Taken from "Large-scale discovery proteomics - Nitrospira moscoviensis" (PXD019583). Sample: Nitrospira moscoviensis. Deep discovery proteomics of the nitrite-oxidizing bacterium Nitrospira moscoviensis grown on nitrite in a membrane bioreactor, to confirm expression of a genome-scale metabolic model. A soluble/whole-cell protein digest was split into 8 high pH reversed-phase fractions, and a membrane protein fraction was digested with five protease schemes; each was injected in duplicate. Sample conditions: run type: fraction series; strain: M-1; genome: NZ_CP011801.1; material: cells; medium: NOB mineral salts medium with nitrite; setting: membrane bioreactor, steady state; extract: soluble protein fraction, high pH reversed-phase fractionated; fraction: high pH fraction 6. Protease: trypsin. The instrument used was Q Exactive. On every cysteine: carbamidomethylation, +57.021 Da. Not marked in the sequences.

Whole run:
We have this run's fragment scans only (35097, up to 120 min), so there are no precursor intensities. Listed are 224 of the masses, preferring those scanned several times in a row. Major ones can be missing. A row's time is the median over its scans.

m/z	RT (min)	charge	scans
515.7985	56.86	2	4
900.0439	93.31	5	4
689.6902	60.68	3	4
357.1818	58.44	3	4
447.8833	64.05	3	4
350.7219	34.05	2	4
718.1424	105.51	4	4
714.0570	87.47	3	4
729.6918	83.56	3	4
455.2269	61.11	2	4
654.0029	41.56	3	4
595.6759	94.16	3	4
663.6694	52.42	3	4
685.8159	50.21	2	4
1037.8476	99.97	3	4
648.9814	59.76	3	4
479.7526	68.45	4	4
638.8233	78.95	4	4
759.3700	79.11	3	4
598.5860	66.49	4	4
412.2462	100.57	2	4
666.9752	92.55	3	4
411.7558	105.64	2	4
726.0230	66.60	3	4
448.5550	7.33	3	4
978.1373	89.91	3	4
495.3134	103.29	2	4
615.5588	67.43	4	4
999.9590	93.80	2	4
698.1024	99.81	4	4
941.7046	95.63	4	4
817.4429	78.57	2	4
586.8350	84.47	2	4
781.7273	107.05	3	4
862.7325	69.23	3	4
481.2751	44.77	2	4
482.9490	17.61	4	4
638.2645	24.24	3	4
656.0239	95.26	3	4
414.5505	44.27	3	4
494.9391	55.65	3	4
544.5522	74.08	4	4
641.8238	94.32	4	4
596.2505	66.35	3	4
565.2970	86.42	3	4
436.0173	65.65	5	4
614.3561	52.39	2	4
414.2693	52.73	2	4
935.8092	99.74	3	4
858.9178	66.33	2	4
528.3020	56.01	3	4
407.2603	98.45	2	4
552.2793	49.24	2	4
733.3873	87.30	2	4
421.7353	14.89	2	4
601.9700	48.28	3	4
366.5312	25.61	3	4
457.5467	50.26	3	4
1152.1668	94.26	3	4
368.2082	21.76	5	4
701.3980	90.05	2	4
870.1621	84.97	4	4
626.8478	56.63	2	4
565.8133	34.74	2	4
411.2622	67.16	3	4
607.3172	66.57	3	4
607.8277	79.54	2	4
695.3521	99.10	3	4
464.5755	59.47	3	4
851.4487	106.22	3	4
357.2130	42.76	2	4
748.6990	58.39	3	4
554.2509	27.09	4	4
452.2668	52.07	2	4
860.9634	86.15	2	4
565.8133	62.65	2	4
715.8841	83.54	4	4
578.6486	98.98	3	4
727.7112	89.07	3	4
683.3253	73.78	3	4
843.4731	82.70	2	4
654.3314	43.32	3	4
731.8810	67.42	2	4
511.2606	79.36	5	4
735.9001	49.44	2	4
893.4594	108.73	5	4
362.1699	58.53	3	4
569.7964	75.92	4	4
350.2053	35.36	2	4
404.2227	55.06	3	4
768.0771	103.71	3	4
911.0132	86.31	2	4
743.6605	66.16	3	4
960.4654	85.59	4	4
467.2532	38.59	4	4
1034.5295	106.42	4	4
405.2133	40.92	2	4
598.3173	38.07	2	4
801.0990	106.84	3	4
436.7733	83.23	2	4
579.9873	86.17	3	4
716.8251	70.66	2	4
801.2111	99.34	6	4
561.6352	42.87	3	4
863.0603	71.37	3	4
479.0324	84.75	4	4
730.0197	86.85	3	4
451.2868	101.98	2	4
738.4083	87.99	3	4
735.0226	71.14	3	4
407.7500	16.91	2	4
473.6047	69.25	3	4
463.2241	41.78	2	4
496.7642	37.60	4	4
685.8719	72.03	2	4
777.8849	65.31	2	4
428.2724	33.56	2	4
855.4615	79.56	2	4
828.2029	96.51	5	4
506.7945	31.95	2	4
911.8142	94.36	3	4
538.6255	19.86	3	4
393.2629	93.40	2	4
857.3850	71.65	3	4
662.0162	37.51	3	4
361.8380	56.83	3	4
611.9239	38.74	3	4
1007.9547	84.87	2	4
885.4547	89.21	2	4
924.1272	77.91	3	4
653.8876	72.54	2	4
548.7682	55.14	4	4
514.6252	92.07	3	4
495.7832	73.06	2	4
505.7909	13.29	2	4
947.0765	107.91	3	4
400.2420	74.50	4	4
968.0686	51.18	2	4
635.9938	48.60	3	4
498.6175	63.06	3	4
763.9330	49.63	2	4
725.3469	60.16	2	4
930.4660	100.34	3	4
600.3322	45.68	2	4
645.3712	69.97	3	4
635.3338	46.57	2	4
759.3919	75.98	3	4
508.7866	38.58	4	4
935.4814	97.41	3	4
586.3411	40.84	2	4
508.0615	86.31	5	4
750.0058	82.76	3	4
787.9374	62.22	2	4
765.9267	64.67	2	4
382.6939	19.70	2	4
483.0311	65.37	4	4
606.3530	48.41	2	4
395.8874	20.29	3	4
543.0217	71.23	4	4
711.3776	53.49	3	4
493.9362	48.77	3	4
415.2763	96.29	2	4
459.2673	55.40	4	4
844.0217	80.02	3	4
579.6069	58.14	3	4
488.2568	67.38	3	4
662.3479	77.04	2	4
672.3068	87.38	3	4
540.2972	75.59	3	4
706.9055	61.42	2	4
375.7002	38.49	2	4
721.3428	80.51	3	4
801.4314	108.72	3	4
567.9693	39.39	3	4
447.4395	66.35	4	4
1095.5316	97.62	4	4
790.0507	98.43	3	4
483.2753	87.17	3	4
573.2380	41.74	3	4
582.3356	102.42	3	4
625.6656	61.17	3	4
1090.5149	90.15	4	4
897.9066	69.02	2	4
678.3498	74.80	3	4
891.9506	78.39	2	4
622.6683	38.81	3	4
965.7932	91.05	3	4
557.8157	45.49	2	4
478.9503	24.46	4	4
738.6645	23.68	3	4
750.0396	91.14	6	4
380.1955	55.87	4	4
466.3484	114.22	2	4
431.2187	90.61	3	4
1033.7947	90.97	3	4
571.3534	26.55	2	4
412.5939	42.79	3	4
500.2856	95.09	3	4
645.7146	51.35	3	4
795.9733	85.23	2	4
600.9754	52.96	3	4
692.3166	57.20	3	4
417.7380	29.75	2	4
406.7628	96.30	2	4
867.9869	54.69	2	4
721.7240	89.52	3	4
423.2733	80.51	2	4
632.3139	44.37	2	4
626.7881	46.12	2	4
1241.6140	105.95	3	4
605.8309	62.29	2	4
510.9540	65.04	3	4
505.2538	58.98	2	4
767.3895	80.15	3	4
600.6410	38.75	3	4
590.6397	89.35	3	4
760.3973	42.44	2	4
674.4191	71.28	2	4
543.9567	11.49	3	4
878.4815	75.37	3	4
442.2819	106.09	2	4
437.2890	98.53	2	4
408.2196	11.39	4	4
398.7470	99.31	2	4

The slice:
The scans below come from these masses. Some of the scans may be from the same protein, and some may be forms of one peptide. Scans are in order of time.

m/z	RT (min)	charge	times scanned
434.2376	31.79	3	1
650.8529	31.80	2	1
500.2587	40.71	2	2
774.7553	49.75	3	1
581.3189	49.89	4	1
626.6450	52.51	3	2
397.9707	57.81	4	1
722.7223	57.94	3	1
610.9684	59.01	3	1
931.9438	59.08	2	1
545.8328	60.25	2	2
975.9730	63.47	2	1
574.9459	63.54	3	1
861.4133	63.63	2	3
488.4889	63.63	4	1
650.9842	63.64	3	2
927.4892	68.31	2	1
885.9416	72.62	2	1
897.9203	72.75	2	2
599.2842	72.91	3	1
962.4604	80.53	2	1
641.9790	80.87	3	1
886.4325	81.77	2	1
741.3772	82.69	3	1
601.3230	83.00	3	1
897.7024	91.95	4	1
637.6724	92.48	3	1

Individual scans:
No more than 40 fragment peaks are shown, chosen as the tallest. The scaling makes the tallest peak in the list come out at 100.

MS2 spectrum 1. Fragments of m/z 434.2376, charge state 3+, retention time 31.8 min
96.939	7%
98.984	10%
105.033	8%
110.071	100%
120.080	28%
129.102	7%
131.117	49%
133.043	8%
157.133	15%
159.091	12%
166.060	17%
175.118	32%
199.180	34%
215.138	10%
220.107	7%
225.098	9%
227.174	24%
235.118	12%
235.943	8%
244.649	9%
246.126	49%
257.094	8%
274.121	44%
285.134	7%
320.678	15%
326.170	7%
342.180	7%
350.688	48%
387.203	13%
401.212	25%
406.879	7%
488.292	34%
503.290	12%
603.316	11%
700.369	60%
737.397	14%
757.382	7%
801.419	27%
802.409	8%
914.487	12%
Candidates:
#1 LCLITPDGQKR | 99%
Source protein: Protein TolB (tolB, A0A0K2GGW8)
Explained peaks:
700.369: y6
246.126: a2
350.688: y6 2+
274.121: b2
199.180: int(LI-CO)
488.292: y4
175.118: y1
801.419: y7
401.212: y7 2+
227.174: int(LI)
387.203: b3
603.316: y5
215.138: int(IT)
244.649: y4 2+
133.043: Imm-C(cam)

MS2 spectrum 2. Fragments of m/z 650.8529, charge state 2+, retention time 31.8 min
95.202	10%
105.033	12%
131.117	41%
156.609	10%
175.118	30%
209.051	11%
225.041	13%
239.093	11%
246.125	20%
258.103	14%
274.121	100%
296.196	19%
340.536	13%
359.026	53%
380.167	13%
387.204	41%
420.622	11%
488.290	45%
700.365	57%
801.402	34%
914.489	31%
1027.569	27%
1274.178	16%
The same neutral mass as scan 1, in a different charge state and at about the same time. Shared peaks include that scan's b2, b3, y1, y4 and y6.
Candidates:
#1 LCLITPDGQKR | 99%
Source protein: Protein TolB (tolB, A0A0K2GGW8)
Explained peaks:
274.121: b2
700.365: y6
488.290: y4
387.204: b3
914.489: y8
175.118: y1
1027.569: y9
246.125: a2

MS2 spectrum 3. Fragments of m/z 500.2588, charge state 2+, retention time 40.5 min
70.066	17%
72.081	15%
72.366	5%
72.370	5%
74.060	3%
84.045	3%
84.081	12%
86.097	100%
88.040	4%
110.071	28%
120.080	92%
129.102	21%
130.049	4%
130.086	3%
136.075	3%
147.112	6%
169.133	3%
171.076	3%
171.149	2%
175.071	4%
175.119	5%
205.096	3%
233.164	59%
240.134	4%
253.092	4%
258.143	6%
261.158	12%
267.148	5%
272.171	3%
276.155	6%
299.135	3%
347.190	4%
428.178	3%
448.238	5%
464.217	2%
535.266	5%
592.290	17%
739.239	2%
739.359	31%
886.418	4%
Candidates:
#1 LFFGSTAEK | 99%
Source protein: Putative Universal stress protein (NITMOv2_3830, A0A0K2GH90)
Explained peaks:
86.097: Imm-L/I
120.080: Imm-F
233.164: a2
739.359: y7
129.102: y1-H2O
592.290: y6
84.081: Imm-K-NH3
261.158: b2
258.143: y2-H2O
276.155: y2
147.112: y1
448.238: y4
535.266: y5
886.418: y8
347.190: y3
84.045: Imm-E-H2O
205.096: int(FG)
74.060: Imm-T
130.086: y1-NH3

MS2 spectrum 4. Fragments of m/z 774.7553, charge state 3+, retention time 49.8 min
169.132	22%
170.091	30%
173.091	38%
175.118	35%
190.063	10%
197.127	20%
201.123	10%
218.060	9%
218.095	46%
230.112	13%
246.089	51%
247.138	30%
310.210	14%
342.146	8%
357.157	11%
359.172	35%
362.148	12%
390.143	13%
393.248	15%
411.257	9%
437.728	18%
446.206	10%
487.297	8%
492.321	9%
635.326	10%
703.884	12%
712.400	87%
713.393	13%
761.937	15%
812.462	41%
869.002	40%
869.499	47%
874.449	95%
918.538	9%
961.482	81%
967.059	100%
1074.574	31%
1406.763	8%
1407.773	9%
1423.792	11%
Candidates:
#1 TAGCPVLTVPLSAPVESRPSKR | 90%
Source protein: Putative Universal stress protein (NITMOv2_3830, A0A0K2GH90)
Explained peaks:
967.059: y18 2+
712.400: y13 2+
869.499: y16 2+ isotope
812.462: y15 2+
869.002: y16 2+
173.091: b2
175.118: y1
1074.574: b21 2+
169.132: int(PV-CO)
197.127: int(PV)
761.937: y14 2+
310.210: int(PVL)
230.112: b3
390.143: b4
362.148: a4
703.884: y13-NH3 2+
1423.792: y13
357.157: int(CPV)
190.063: int(GC-CO)
201.123: int(TV)
218.060: int(GC)
918.538: y17 2+
1407.773: y13-NH3 isotope
411.257: int(PVLT)
1406.763: y13-NH3
487.297: y4

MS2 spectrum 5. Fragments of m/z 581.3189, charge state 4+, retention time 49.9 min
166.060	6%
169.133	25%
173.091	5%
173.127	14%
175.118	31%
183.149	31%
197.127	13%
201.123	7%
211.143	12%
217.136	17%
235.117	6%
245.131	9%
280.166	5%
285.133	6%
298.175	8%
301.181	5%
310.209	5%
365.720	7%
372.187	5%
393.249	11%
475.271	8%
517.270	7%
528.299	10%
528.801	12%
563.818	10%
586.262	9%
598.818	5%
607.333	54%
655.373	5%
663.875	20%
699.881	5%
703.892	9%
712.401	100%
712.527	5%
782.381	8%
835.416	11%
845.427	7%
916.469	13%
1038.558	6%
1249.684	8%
Same neutral mass as scan 4, at another charge and at about the same time. The peaks in common include scan 4's b2, y1 and y13 2+.
Candidates:
#1 TAGCPVLTVPLSAPVESRPSKR | 90%
Source protein: Putative Universal stress protein (NITMOv2_3830, A0A0K2GH90)
Explained peaks:
712.401: y13 2+
607.333: y11 2+
183.149: int(PL-CO)
175.118: y1
169.133: int(PV-CO)
663.875: y12 2+
173.127: int(TV-CO)
197.127: int(PV)
211.143: int(PL)
528.801: y9 2+ isotope
528.299: y9 2+
563.818: y10 2+
586.262: b6
703.892: y13-NH3 2+
782.381: b8-H2O
475.271: y13 3+
298.175: int(TVP)
365.720: y6 2+
201.123: int(TV)
1038.558: y9-NH3
310.209: int(PVL)
280.166: int(TVP-H2O)
173.091: b2
598.818: y11-NH3 2+

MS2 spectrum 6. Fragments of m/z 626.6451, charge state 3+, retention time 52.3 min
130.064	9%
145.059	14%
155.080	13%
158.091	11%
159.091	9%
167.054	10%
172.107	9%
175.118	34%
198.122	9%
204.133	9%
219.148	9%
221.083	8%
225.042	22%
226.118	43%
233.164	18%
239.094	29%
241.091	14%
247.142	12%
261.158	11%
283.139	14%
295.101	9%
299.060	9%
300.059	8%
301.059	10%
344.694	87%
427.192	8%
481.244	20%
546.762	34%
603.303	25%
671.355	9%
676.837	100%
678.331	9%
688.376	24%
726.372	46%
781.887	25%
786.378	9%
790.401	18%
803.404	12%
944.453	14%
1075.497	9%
Candidates:
#1 SGGPQVFLMSADGSNVRR | 99%
Source protein: Protein TolB (tolB, A0A0K2GGW8)
Explained peaks:
676.837: y12 2+
344.694: y6 2+
726.372: y13 2+
226.118: int(PQ)
546.762: y10 2+
175.118: y1
603.303: y11 2+
781.887: y14-NH3 2+
688.376: y6
481.244: y9 2+
233.164: int(FL-CO)
790.401: y14 2+
145.059: b2
283.139: int(GPQ)
944.453: y9-NH3
155.080: int(GP)
803.404: y7
247.142: int(VF)
261.158: int(FL)
158.091: y1-NH3
198.122: int(PQ-CO)
1075.497: y10-NH3
786.378: y7-NH3
219.148: int(VF-CO)
671.355: y6-NH3
427.192: b5

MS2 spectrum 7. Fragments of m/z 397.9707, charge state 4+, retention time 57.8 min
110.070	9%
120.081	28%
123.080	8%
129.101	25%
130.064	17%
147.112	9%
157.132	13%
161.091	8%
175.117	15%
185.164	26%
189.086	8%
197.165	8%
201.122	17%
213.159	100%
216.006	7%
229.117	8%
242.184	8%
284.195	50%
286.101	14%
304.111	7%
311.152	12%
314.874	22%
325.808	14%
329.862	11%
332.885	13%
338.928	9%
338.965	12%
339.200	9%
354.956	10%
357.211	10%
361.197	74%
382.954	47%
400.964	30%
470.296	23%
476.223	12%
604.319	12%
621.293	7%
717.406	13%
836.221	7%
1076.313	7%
Candidates:
#1 KLDLVSTDIKDWR | 99%
Source protein: Glucose-1-phosphate cytidylyltransferase (rfbF, A0A0K2GFR5)
Explained peaks:
361.197: y2
470.296: b4
175.117: y1
286.101: int(STD-H2O)
717.406: y5
476.223: y3
604.319: y4
357.211: b3
339.200: b3-H2O
242.184: b2
304.111: int(STD)

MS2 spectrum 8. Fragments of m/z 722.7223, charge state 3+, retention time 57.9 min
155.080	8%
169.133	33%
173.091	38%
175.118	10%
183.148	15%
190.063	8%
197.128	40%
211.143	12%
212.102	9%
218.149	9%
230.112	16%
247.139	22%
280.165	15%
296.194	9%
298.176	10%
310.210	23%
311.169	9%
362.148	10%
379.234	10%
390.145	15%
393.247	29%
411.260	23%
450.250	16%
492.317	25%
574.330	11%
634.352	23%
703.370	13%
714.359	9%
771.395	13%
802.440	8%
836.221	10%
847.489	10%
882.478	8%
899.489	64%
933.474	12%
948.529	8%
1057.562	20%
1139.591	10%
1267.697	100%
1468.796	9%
Compared with scan 4, this peptide measures about 156.10 Da lighter. The peaks in common include that scan's b2, b3 and b4. Shifted by that mass, divided by the ion's charge: scan 4's y13 2+ to 634.352 (y12 2+ here).
Candidates:
#1 TAGCPVLTVPLSAPVESRPSK | 90%
Source protein: Putative Universal stress protein (NITMOv2_3830, A0A0K2GH90)
Explained peaks:
899.489: y8
197.128: int(PV)
173.091: b2
169.133: int(PV-CO)
411.260: int(PVLT)
634.352: y12 2+
310.210: int(PVL)
1057.562: y10
230.112: b3
450.250: y8 2+
280.165: int(TVP-H2O)
183.148: int(PL-CO)
390.145: b4
703.370: y6
211.143: int(PL)
574.330: y5
362.148: a4
298.176: int(TVP)
212.102: b3-H2O
155.080: b2-H2O
802.440: y7

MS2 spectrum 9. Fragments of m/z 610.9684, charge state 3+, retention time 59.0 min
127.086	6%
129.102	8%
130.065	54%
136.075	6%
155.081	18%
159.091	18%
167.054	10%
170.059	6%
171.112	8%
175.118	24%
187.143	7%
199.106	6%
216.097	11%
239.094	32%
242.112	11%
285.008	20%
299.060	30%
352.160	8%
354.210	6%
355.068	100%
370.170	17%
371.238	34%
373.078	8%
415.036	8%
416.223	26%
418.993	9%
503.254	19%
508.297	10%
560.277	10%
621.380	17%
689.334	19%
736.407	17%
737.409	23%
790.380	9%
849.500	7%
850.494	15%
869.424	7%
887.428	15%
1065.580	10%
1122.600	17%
Candidates:
#1 LTTNAAGDLSPTWSPSGR | 90%
Source protein: Protein TolB (tolB, A0A0K2GGW8)
Explained peaks:
416.223: y4
175.118: y1
503.254: y5
689.334: y6
159.091: Imm-W
887.428: y8
242.112: int(PSG)
790.380: y7
869.424: y8-H2O
187.143: a2

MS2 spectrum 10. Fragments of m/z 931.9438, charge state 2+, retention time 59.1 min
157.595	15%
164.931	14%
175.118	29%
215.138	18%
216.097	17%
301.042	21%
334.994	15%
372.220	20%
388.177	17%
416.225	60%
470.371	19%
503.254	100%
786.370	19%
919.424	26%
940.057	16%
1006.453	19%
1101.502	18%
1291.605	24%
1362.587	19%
Candidates:
#1 LTTNAAGDLSPTW(diox)SPSGR | 40%
#2 other | 60%
Source protein: Protein TolB (tolB, A0A0K2GGW8), if the peptide is right
Explained peaks:
503.254: y5
416.225: y4
175.118: y1
919.424: y8
1006.453: y9
215.138: b2
216.097: int(TN)

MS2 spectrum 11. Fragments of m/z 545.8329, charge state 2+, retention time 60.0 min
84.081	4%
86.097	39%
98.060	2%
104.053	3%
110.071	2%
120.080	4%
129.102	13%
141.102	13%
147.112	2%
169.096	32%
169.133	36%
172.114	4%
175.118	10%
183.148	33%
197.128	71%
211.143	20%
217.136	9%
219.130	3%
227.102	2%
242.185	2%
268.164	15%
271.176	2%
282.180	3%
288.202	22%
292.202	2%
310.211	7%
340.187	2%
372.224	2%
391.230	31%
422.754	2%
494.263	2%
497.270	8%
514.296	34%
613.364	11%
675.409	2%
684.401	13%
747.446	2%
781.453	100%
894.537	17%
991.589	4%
Candidates:
#1 VPLPAVPEIR | 99%
Source protein: Nicotinate-nucleotide--dimethylbenzimidazole phosphoribosyltransferase (cobT, A0A0K2GBR3)
Explained peaks:
781.453: y7
197.128: b2
86.097: Imm-L/I
169.133: a2
514.296: y4
183.148: int(PL-CO)
169.096: int(PA)
391.230: y7 2+
288.202: y2
211.143: int(PL)
894.537: y8
268.164: int(PAV)
684.401: y6
141.102: int(PA-CO)
613.364: y5
175.118: y1
497.270: y4-NH3
310.211: b3
991.589: y9
282.180: int(LPA)
271.176: y2-NH3
292.202: b3-H2O
340.187: int(PEI)
227.102: int(PE)

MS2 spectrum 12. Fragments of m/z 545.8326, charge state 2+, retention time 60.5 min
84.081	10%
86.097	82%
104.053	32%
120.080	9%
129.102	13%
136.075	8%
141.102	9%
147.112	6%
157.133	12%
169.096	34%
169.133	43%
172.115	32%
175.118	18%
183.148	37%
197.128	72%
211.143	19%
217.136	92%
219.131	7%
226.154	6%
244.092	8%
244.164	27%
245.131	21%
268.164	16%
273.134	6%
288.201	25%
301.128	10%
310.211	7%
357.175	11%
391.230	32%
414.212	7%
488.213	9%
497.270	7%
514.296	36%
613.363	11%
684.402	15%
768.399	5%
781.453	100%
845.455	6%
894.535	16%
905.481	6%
The same precursor as scan 11 and at about the same time. The peaks in common include scan 11's y1, y2, y4, y5, y6, y7, y7 2+ and y8.
Candidates:
#1 VPLPAVPEIR | 99%
Source protein: Nicotinate-nucleotide--dimethylbenzimidazole phosphoribosyltransferase (cobT, A0A0K2GBR3)
Explained peaks:
781.453: y7
86.097: Imm-L/I
197.128: b2
169.133: a2
183.148: int(PL-CO)
514.296: y4
169.096: int(PA)
391.230: y7 2+
288.201: y2
211.143: int(PL)
175.118: y1
268.164: int(PAV)
894.535: y8
684.402: y6
613.363: y5
141.102: int(PA-CO)
310.211: b3
497.270: y4-NH3

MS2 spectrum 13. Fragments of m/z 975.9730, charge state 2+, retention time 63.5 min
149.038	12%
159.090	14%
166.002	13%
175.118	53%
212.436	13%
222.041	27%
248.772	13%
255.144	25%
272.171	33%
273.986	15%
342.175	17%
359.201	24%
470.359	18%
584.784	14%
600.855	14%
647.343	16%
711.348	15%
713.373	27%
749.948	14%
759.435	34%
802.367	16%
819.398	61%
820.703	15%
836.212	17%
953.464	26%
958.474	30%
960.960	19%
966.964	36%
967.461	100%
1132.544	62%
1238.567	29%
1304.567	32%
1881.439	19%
Candidates:
#1 RLTFEGDYNAAPAWSPR | 90%
Source protein: Protein TolB (tolB, A0A0K2GGW8)
Explained peaks:
967.461: precursor-NH3 2+
1132.544: y10
819.398: b7
175.118: y1
966.964: precursor-H2O 2+
272.171: y2
1304.567: y12
1238.567: b11
713.373: y6
255.144: y2-NH3
359.201: y3
342.175: y3-NH3
647.343: b5
802.367: b7-NH3
159.090: Imm-W

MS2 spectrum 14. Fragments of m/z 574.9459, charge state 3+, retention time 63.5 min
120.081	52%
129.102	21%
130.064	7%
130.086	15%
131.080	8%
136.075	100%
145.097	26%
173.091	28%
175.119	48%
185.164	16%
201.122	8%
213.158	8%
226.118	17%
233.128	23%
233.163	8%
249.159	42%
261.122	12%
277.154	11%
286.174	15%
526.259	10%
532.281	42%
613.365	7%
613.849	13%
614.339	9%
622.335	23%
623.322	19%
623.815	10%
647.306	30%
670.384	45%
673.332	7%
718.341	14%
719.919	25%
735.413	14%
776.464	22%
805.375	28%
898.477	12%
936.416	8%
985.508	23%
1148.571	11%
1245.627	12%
Candidates:
#1 SGGPQVFLMSADGSNVR isolated at M+1 | 99%
Source protein: Protein TolB (tolB, A0A0K2GGW8)
Explained peaks:
120.081: Imm-F
175.119: y1
532.281: y5
647.306: y6
805.375: y8
718.341: y7
526.259: b6
936.416: y9
673.332: b7

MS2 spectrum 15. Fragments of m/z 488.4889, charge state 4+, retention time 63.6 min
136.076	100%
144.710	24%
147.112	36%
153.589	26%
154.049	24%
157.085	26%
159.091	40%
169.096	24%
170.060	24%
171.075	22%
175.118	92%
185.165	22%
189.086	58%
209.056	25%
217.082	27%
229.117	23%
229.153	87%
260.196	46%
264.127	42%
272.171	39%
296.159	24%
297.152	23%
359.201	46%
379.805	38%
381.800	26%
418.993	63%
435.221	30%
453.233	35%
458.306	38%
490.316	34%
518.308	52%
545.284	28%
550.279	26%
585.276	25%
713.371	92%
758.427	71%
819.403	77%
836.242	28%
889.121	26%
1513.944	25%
The same neutral mass as scan 13, in a different charge state and at about the same time. Shared peaks include that scan's b7, y1, y2, y3 and y6.
Candidates:
#1 RLTFEGDYNAAPAWSPR | 90%
Source protein: Protein TolB (tolB, A0A0K2GGW8)
Explained peaks:
136.076: Imm-Y
175.118: y1
713.371: y6
819.403: b7
518.308: b4
359.201: y3
159.091: Imm-W
272.171: y2
545.284: y4

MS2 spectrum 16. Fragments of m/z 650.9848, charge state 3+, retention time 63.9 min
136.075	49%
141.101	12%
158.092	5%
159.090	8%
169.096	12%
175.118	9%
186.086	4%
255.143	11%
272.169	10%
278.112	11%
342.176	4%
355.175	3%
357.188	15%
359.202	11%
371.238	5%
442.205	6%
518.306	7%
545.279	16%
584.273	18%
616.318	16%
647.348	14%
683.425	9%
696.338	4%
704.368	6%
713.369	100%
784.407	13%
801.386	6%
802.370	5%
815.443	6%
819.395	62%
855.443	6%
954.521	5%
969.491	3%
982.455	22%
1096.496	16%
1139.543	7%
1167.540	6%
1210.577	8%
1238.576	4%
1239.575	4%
The same neutral mass as scan 13, at another charge and at about the same time. The peaks in common include scan 13's b5, b7, b11, y1, y2, y3 and y6.
Candidates:
#1 RLTFEGDYNAAPAWSPR | 99%
Source protein: Protein TolB (tolB, A0A0K2GGW8)
Explained peaks:
713.369: y6
819.395: b7
136.075: Imm-Y
982.455: b8
584.273: b10 2+
616.318: y5
545.279: y4
1096.496: b9
357.188: y6 2+
647.348: b5
784.407: y7
141.101: int(AP-CO)
169.096: int(AP)
359.202: y3
255.143: y2-NH3
278.112: int(YN)
272.169: y2
175.118: y1
159.090: Imm-W
1210.577: a11
518.306: b4
1139.543: a10
801.386: b7-H2O
704.368: b6
855.443: y8
1167.540: b10
442.205: int(PAWS)
158.092: y1-NH3
371.238: b3
802.370: b7-NH3
1239.575: b11 isotope
1238.576: b11
342.176: y3-NH3
696.338: y6-NH3
186.086: int(NA)
355.175: int(PAW)
969.491: y9

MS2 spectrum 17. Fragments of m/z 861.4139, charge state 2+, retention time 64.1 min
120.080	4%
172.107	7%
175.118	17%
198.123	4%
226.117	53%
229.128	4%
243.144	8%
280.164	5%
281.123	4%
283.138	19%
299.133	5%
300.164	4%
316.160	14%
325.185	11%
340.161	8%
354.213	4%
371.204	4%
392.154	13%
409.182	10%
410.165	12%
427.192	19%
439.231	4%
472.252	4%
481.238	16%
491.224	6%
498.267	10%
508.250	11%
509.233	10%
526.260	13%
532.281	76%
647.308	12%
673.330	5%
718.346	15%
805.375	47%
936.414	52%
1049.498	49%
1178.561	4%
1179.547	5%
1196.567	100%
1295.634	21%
Against scan 6, the neutral mass is about 156.10 Da lighter. Recurring here: that scan's b5 and y1. Moved by the same mass: that scan's y6 to 532.281 (y5 here), y7 to 647.308 (y6 here).
Candidates:
#1 SGGPQVFLMSADGSNVR | 99%
Source protein: Protein TolB (tolB, A0A0K2GGW8)
Explained peaks:
1196.567: y11
532.281: y5
226.117: int(PQ)
936.414: y9
1049.498: y10
805.375: y8
1295.634: y12
283.138: int(GPQ)
427.192: b5
175.118: y1
718.346: y7
526.260: b6
410.165: b5-NH3
647.308: y6
325.185: int(PQV)
508.250: b6-H2O
498.267: a6
409.182: b5-H2O
509.233: b6-NH3
340.161: int(GGPQ)
299.133: b4
673.330: b7
1179.547: y11-NH3
371.204: y3-NH3
198.123: int(PQ-CO)
472.252: int(PQVF)
120.080: Imm-F
1178.561: y11-H2O
281.123: b4-H2O

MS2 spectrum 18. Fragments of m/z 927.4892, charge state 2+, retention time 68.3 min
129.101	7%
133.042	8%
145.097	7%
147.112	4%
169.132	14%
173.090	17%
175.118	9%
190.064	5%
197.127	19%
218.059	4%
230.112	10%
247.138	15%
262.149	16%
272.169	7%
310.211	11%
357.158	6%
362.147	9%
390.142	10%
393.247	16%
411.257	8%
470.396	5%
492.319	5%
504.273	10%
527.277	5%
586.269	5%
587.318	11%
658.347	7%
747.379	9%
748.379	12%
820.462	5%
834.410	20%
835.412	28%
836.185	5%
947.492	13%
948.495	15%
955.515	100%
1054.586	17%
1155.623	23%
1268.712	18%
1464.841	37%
Compared with scan 8, this peptide measures about 312.18 Da lighter. Shared peaks include that scan's b2, b3 and b4. Moved by the same mass: scan 8's y5 to 262.149 (y2 here).
Candidates:
#1 TAGCPVLTVPLSAPVESR | 99%
Source protein: Putative Universal stress protein (NITMOv2_3830, A0A0K2GH90)
Explained peaks:
955.515: y9
1464.841: y14
1155.623: y11
197.127: int(PV)
1268.712: y12
1054.586: y10
173.090: b2
262.149: y2
169.132: int(PV-CO)
310.211: int(PVL)
390.142: b4
230.112: b3
175.118: y1
362.147: a4
133.042: Imm-C(cam)
411.257: int(PVLT)
145.097: a2
658.347: y6
357.158: int(CPV)
190.064: int(GC-CO)
218.059: int(GC)

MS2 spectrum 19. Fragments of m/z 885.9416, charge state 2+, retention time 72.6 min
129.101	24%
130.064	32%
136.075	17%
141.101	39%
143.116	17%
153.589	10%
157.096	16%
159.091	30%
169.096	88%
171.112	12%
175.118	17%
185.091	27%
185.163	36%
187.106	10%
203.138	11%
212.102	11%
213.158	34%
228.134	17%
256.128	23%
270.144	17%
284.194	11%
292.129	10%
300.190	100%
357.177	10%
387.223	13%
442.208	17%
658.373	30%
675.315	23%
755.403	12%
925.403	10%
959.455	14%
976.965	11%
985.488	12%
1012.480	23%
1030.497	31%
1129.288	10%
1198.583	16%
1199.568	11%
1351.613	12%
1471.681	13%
Candidates:
#1 ITFTGTHNSAPAWSPAL | 90%
Source protein: Protein TolB (tolB, A0A0K2GGW8)
Explained peaks:
300.190: y3
1030.497: b10
159.091: Imm-W
1012.480: b10-H2O
256.128: int(SAP)
442.208: int(PAWS)
1198.583: b12
959.455: b9
387.223: y4
1471.681: b14
203.138: y2

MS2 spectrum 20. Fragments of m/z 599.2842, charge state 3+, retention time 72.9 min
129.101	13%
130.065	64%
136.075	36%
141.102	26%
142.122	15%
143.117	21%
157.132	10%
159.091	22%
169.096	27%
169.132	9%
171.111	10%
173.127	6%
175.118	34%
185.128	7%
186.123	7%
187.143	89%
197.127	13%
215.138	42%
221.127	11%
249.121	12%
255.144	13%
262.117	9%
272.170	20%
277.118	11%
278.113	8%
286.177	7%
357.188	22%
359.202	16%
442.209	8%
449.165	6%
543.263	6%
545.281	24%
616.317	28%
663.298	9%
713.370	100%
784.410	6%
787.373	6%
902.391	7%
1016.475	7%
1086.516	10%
Candidates:
#1 LTFEGDYNAAPAWSPR isolated at M+1 | 98%
Source protein: Protein TolB (tolB, A0A0K2GGW8)
Explained peaks:
713.370: y6
187.143: a2
215.138: b2
136.075: Imm-Y
175.118: y1
616.317: y5
169.096: int(AP)
141.102: int(AP-CO)
545.281: y4
159.091: Imm-W
357.188: y6 2+
272.170: y2
359.202: y3
197.127: b2-H2O
255.144: y2-NH3
249.121: int(TF)
277.118: int(FE)
221.127: int(TF-CO)
663.298: b6
278.113: int(YN)
442.209: int(PAWS)
449.165: int(FEGD)
784.410: y7

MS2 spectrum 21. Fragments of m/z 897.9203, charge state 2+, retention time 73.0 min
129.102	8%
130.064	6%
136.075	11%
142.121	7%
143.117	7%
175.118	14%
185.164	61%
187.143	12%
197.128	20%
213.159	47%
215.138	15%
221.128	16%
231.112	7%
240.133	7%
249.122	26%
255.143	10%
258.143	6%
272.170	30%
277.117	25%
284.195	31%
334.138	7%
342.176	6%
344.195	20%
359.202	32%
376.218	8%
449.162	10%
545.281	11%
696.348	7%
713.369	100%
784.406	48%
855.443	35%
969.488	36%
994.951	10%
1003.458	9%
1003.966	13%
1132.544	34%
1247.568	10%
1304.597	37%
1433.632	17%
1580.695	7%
Relative to scan 15, the neutral mass is about 156.10 Da lighter. The peaks in common include scan 15's y1, y2, y3, y4 and y6.
Candidates:
#1 LTFEGDYNAAPAWSPR | 99%
Source protein: Protein TolB (tolB, A0A0K2GGW8)
Explained peaks:
713.369: y6
784.406: y7
1304.597: y12
969.488: y9
855.443: y8
1132.544: y10
359.202: y3
272.170: y2
249.122: int(TF)
277.117: int(FE)
197.128: b2-H2O
344.195: b3-H2O
1433.632: y13
221.128: int(TF-CO)
215.138: b2
175.118: y1
187.143: a2
136.075: Imm-Y
545.281: y4
449.162: int(FEGD)
1247.568: y11
255.143: y2-NH3
334.138: int(FEG)
696.348: y6-NH3
1580.695: y14
240.133: int(AAP)
231.112: int(TF-H2O)
342.176: y3-NH3

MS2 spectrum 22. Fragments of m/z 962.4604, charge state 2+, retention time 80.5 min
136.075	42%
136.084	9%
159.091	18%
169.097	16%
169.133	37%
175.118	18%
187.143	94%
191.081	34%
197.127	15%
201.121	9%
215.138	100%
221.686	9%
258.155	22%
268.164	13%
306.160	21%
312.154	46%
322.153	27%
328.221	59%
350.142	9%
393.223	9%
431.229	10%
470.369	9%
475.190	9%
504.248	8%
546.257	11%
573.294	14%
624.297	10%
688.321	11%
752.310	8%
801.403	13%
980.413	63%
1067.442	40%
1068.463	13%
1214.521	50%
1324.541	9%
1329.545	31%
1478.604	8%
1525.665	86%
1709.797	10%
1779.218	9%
Candidates:
#1 TILAPVDFSPCSNEAFR | 99%
Source protein: Putative Universal stress protein (NITMOv2_3830, A0A0K2GH90)
Explained peaks:
215.138: b2
187.143: a2
1525.665: y13
980.413: y8
328.221: b3
1214.521: y10
312.154: int(PVD)
1067.442: y9
1329.545: y11
175.118: y1
169.097: int(AP)
197.127: b2-H2O
268.164: int(APV)
1709.797: y15
393.223: y3
504.248: y4-H2O

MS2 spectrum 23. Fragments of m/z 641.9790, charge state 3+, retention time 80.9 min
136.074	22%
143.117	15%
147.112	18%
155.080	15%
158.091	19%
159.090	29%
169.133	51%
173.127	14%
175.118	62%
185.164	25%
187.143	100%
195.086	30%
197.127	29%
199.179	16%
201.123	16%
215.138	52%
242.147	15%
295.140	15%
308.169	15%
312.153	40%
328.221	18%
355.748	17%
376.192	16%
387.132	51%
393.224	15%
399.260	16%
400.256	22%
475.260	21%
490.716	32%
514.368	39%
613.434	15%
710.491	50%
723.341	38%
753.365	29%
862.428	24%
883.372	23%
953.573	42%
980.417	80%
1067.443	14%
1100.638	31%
Same neutral mass as scan 22, in a different charge state and at about the same time. The peaks in common include that scan's b2, b3, y1, y3, y8 and y9.
Candidates:
#1 TILAPVDFSPCSNEAFR | 99%
Source protein: Putative Universal stress protein (NITMOv2_3830, A0A0K2GH90)
Explained peaks:
187.143: a2
980.417: y8
175.118: y1
215.138: b2
312.153: int(PVD)
723.341: y6
490.716: y8 2+
197.127: b2-H2O
883.372: y7
158.091: y1-NH3
328.221: b3
399.260: b4
376.192: y3-NH3
393.224: y3
1067.443: y9
Further peaks fit a co-eluting peptide: EGAM(ox)LLGHFGGEPVLLIR (3+), giving y4 514.368, y5 613.434, y6 710.491, y9 953.573, y10 1100.638

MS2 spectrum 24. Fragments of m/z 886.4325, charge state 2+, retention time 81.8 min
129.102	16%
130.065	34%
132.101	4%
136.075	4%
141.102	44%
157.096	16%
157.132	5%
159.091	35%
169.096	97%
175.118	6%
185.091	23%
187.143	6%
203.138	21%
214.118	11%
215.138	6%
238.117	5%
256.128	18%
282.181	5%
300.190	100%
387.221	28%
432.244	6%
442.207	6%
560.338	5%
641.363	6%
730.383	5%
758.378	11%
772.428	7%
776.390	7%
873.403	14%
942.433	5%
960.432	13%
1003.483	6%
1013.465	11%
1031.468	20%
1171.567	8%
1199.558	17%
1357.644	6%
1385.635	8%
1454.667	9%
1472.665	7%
Relative to scan 19, the neutral mass is about 0.98 Da heavier. Shared peaks include that scan's y2, y3 and y4. Moved by the same mass: that scan's b9 to 960.432, b10 to 1031.468, b12 to 1199.558, b14 to 1472.665.
Candidates:
#1 ITFTGTHN(deam)SAPAWSPAL | 98%
Source protein: Protein TolB (tolB, A0A0K2GGW8)
Explained peaks:
300.190: y3
169.096: int(AP)
141.102: int(AP-CO)
159.091: Imm-W
387.221: y4
185.091: int(SP)
203.138: y2
1031.468: b10
256.128: int(SAP)
1199.558: b12
157.096: int(SP-CO)
873.403: b8
960.432: b9
758.378: b7
1013.465: b10-H2O
1454.667: b14-H2O
1171.567: a12
1385.635: b13
1472.665: b14
442.207: int(PAWS)
1357.644: a13
187.143: a2
215.138: b2
1003.483: a10
282.181: y3-H2O
730.383: a7
238.117: int(SAP-H2O)
942.433: b9-H2O
132.101: y1

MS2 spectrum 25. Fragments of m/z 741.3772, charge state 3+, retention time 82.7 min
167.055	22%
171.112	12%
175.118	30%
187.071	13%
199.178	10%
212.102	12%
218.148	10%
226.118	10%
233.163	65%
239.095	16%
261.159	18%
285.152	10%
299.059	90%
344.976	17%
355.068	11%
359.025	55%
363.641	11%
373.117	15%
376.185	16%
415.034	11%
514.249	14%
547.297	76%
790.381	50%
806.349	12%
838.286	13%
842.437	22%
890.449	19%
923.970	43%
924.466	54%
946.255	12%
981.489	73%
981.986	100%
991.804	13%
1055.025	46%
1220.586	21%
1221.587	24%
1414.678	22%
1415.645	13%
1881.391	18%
Candidates:
#1 IFDYIRPGEELVNEPFQR | 99%
Source protein: Glucose-1-phosphate cytidylyltransferase (rfbF, A0A0K2GFR5)
Explained peaks:
981.986: y16 2+ isotope
547.297: y4
981.489: y16 2+
233.163: a2
924.466: y15 2+ isotope
790.381: y6
1055.025: y17 2+
923.970: y15 2+
175.118: y1
1221.587: b10 isotope
842.437: y14 2+
1414.678: y12
1220.586: b10
261.159: b2
376.185: b3
187.071: int(GE)

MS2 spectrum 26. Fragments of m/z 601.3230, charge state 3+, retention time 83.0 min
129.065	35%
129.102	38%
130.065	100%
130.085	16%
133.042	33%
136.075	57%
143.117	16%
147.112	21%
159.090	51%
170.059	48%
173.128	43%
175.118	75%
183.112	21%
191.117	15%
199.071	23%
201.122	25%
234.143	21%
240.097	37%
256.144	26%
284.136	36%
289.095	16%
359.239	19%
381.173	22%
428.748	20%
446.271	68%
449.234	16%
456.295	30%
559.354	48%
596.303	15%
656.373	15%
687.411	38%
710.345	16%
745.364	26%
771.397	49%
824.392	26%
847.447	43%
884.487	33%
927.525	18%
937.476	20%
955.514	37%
Candidates:
#1 SLGRLEDLACQISAIR | 99%
Source protein: Nicotinate-nucleotide--dimethylbenzimidazole phosphoribosyltransferase (cobT, A0A0K2GBR3)
Explained peaks:
175.118: y1
446.271: y4
771.397: b7
559.354: y5
847.447: y7
173.128: a2
687.411: y6
955.514: b9
884.487: b8
133.042: Imm-C(cam)
201.122: b2
183.112: b2-H2O
359.239: y3
927.525: a9
656.373: b6

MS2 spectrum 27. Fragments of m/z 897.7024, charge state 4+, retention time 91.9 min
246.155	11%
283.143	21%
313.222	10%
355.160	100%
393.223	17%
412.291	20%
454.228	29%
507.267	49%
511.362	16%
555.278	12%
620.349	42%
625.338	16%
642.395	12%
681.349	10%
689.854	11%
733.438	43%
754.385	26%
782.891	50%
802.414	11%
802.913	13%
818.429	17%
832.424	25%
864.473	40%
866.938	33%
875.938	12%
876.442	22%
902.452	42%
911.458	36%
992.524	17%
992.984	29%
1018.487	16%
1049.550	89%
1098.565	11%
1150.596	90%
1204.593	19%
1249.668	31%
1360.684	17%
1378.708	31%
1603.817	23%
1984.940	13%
Candidates:
#1 KAIVVMGADHGVAEEGVSAYPQEVTGQMLLNFAR | 99%
Source protein: Nicotinate-nucleotide--dimethylbenzimidazole phosphoribosyltransferase (cobT, A0A0K2GBR3)
Explained peaks:
355.160: int(PQE)
1150.596: y10
1049.550: y9
782.891: b16 2+
507.267: y4
733.438: y6
902.452: b19-H2O 2+
620.349: y5
864.473: y7
911.458: b19 2+
866.938: b18-H2O 2+
1249.668: b13
1378.708: b14
454.228: int(PQEV)
992.984: b20 2+
754.385: b15 2+
832.424: b17 2+
1603.817: y14
876.442: b18 2+ isotope
412.291: b4
1360.684: b14-H2O
992.524: y8
393.223: y3
625.338: b13 2+
511.362: b5
802.913: y14 2+ isotope
555.278: b17 3+
875.938: b18 2+
642.395: b6
802.414: y14 2+
246.155: y2
689.854: b14 2+
313.222: b3
681.349: b14-NH3 2+

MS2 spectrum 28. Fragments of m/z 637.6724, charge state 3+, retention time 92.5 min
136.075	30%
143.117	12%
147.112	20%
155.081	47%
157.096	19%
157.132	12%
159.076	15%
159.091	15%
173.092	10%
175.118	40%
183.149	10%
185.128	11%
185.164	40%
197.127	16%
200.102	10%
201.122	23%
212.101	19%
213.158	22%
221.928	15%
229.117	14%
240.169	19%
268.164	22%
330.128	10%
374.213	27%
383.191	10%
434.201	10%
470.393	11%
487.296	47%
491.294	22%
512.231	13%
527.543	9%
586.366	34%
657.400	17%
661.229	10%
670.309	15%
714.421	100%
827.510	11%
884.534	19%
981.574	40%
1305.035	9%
Candidates:
#1 ASAEELESLPGIGAVLAQR | 99%
Source protein: Helix-hairpin-helix DNA-binding motif class 1 domain-containing protein (NITMOv2_1821, A0A0K2GB97)
Explained peaks:
714.421: y7
487.296: y4
155.081: int(PG)
175.118: y1
981.574: y10
185.164: int(VL-CO)
586.366: y5
374.213: y3
201.122: int(SL)
491.294: y10 2+
213.158: int(VL)
268.164: int(LPG)
884.534: y9
212.101: b3-H2O
657.400: y6
159.076: b2
157.132: int(LA-CO)
185.128: int(LA)
827.510: y8
200.102: int(AQ)
330.128: int(AEE)

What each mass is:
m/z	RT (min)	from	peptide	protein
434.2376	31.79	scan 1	LCLITPDGQKR	tolB
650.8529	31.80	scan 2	LCLITPDGQKR	tolB
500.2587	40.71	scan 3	LFFGSTAEK	Putative Universal stress protein (A0A0K2GH90)
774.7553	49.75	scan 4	TAGCPVLTVPLSAPVESRPSKR	Putative Universal stress protein (A0A0K2GH90)
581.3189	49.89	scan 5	TAGCPVLTVPLSAPVESRPSKR	Putative Universal stress protein (A0A0K2GH90)
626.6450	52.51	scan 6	SGGPQVFLMSADGSNVRR	tolB
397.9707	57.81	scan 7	KLDLVSTDIKDWR	rfbF
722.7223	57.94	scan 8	TAGCPVLTVPLSAPVESRPSK	Putative Universal stress protein (A0A0K2GH90)
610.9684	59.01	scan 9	LTTNAAGDLSPTWSPSGR	tolB
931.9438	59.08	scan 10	LTTNAAGDLSPTW(diox)SPSGR (only a guess)	tolB, if the peptide is right
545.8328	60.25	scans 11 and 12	VPLPAVPEIR	cobT
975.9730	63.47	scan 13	RLTFEGDYNAAPAWSPR	tolB
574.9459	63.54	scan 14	SGGPQVFLMSADGSNVR isolated at M+1	tolB
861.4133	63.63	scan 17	SGGPQVFLMSADGSNVR	tolB
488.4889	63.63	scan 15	RLTFEGDYNAAPAWSPR	tolB
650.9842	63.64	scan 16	RLTFEGDYNAAPAWSPR	tolB
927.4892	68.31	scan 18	TAGCPVLTVPLSAPVESR	Putative Universal stress protein (A0A0K2GH90)
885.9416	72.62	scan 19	ITFTGTHNSAPAWSPAL	tolB
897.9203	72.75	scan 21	LTFEGDYNAAPAWSPR	tolB
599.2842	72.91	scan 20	LTFEGDYNAAPAWSPR isolated at M+1	tolB
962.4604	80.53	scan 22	TILAPVDFSPCSNEAFR	Putative Universal stress protein (A0A0K2GH90)
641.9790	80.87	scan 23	TILAPVDFSPCSNEAFR	Putative Universal stress protein (A0A0K2GH90)
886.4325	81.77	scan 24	ITFTGTHN(deam)SAPAWSPAL	tolB
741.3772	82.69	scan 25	IFDYIRPGEELVNEPFQR	rfbF
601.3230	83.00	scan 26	SLGRLEDLACQISAIR	cobT
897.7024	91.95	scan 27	KAIVVMGADHGVAEEGVSAYPQEVTGQMLLNFAR	cobT
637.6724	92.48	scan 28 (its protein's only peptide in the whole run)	ASAEELESLPGIGAVLAQR	Helix-hairpin-helix DNA-binding motif class 1 domain-containing protein (A0A0K2GB97) (rests on one peptide)

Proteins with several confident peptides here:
- Scans 1, 2, 6, 9, 13, 14, 15, 16, 17, 19, 20, 21 and 24: 7 peptides of Protein TolB (tolB, A0A0K2GGW8). These scans cover residues 293-310, 319-352, 369-379 and 426-442 of its 442 residues. Scan 10 may belong here too.
- Scans 3, 4, 5, 8, 18, 22 and 23: 5 peptides of Putative Universal stress protein (NITMOv2_3830, A0A0K2GH90). These scans cover residues 10-26, 134-142 and 146-167 of its 169 residues.
- Scans 7 and 25: 2 peptides of Glucose-1-phosphate cytidylyltransferase (rfbF, A0A0K2GFR5). These scans cover residues 83-95 and 197-214 of its 267 residues.
- Scans 11, 12, 26 and 27: 3 peptides of Nicotinate-nucleotide--dimethylbenzimidazole phosphoribosyltransferase (cobT, A0A0K2GBR3). These scans cover residues 35-50, 60-93 and 118-127 of its 352 residues.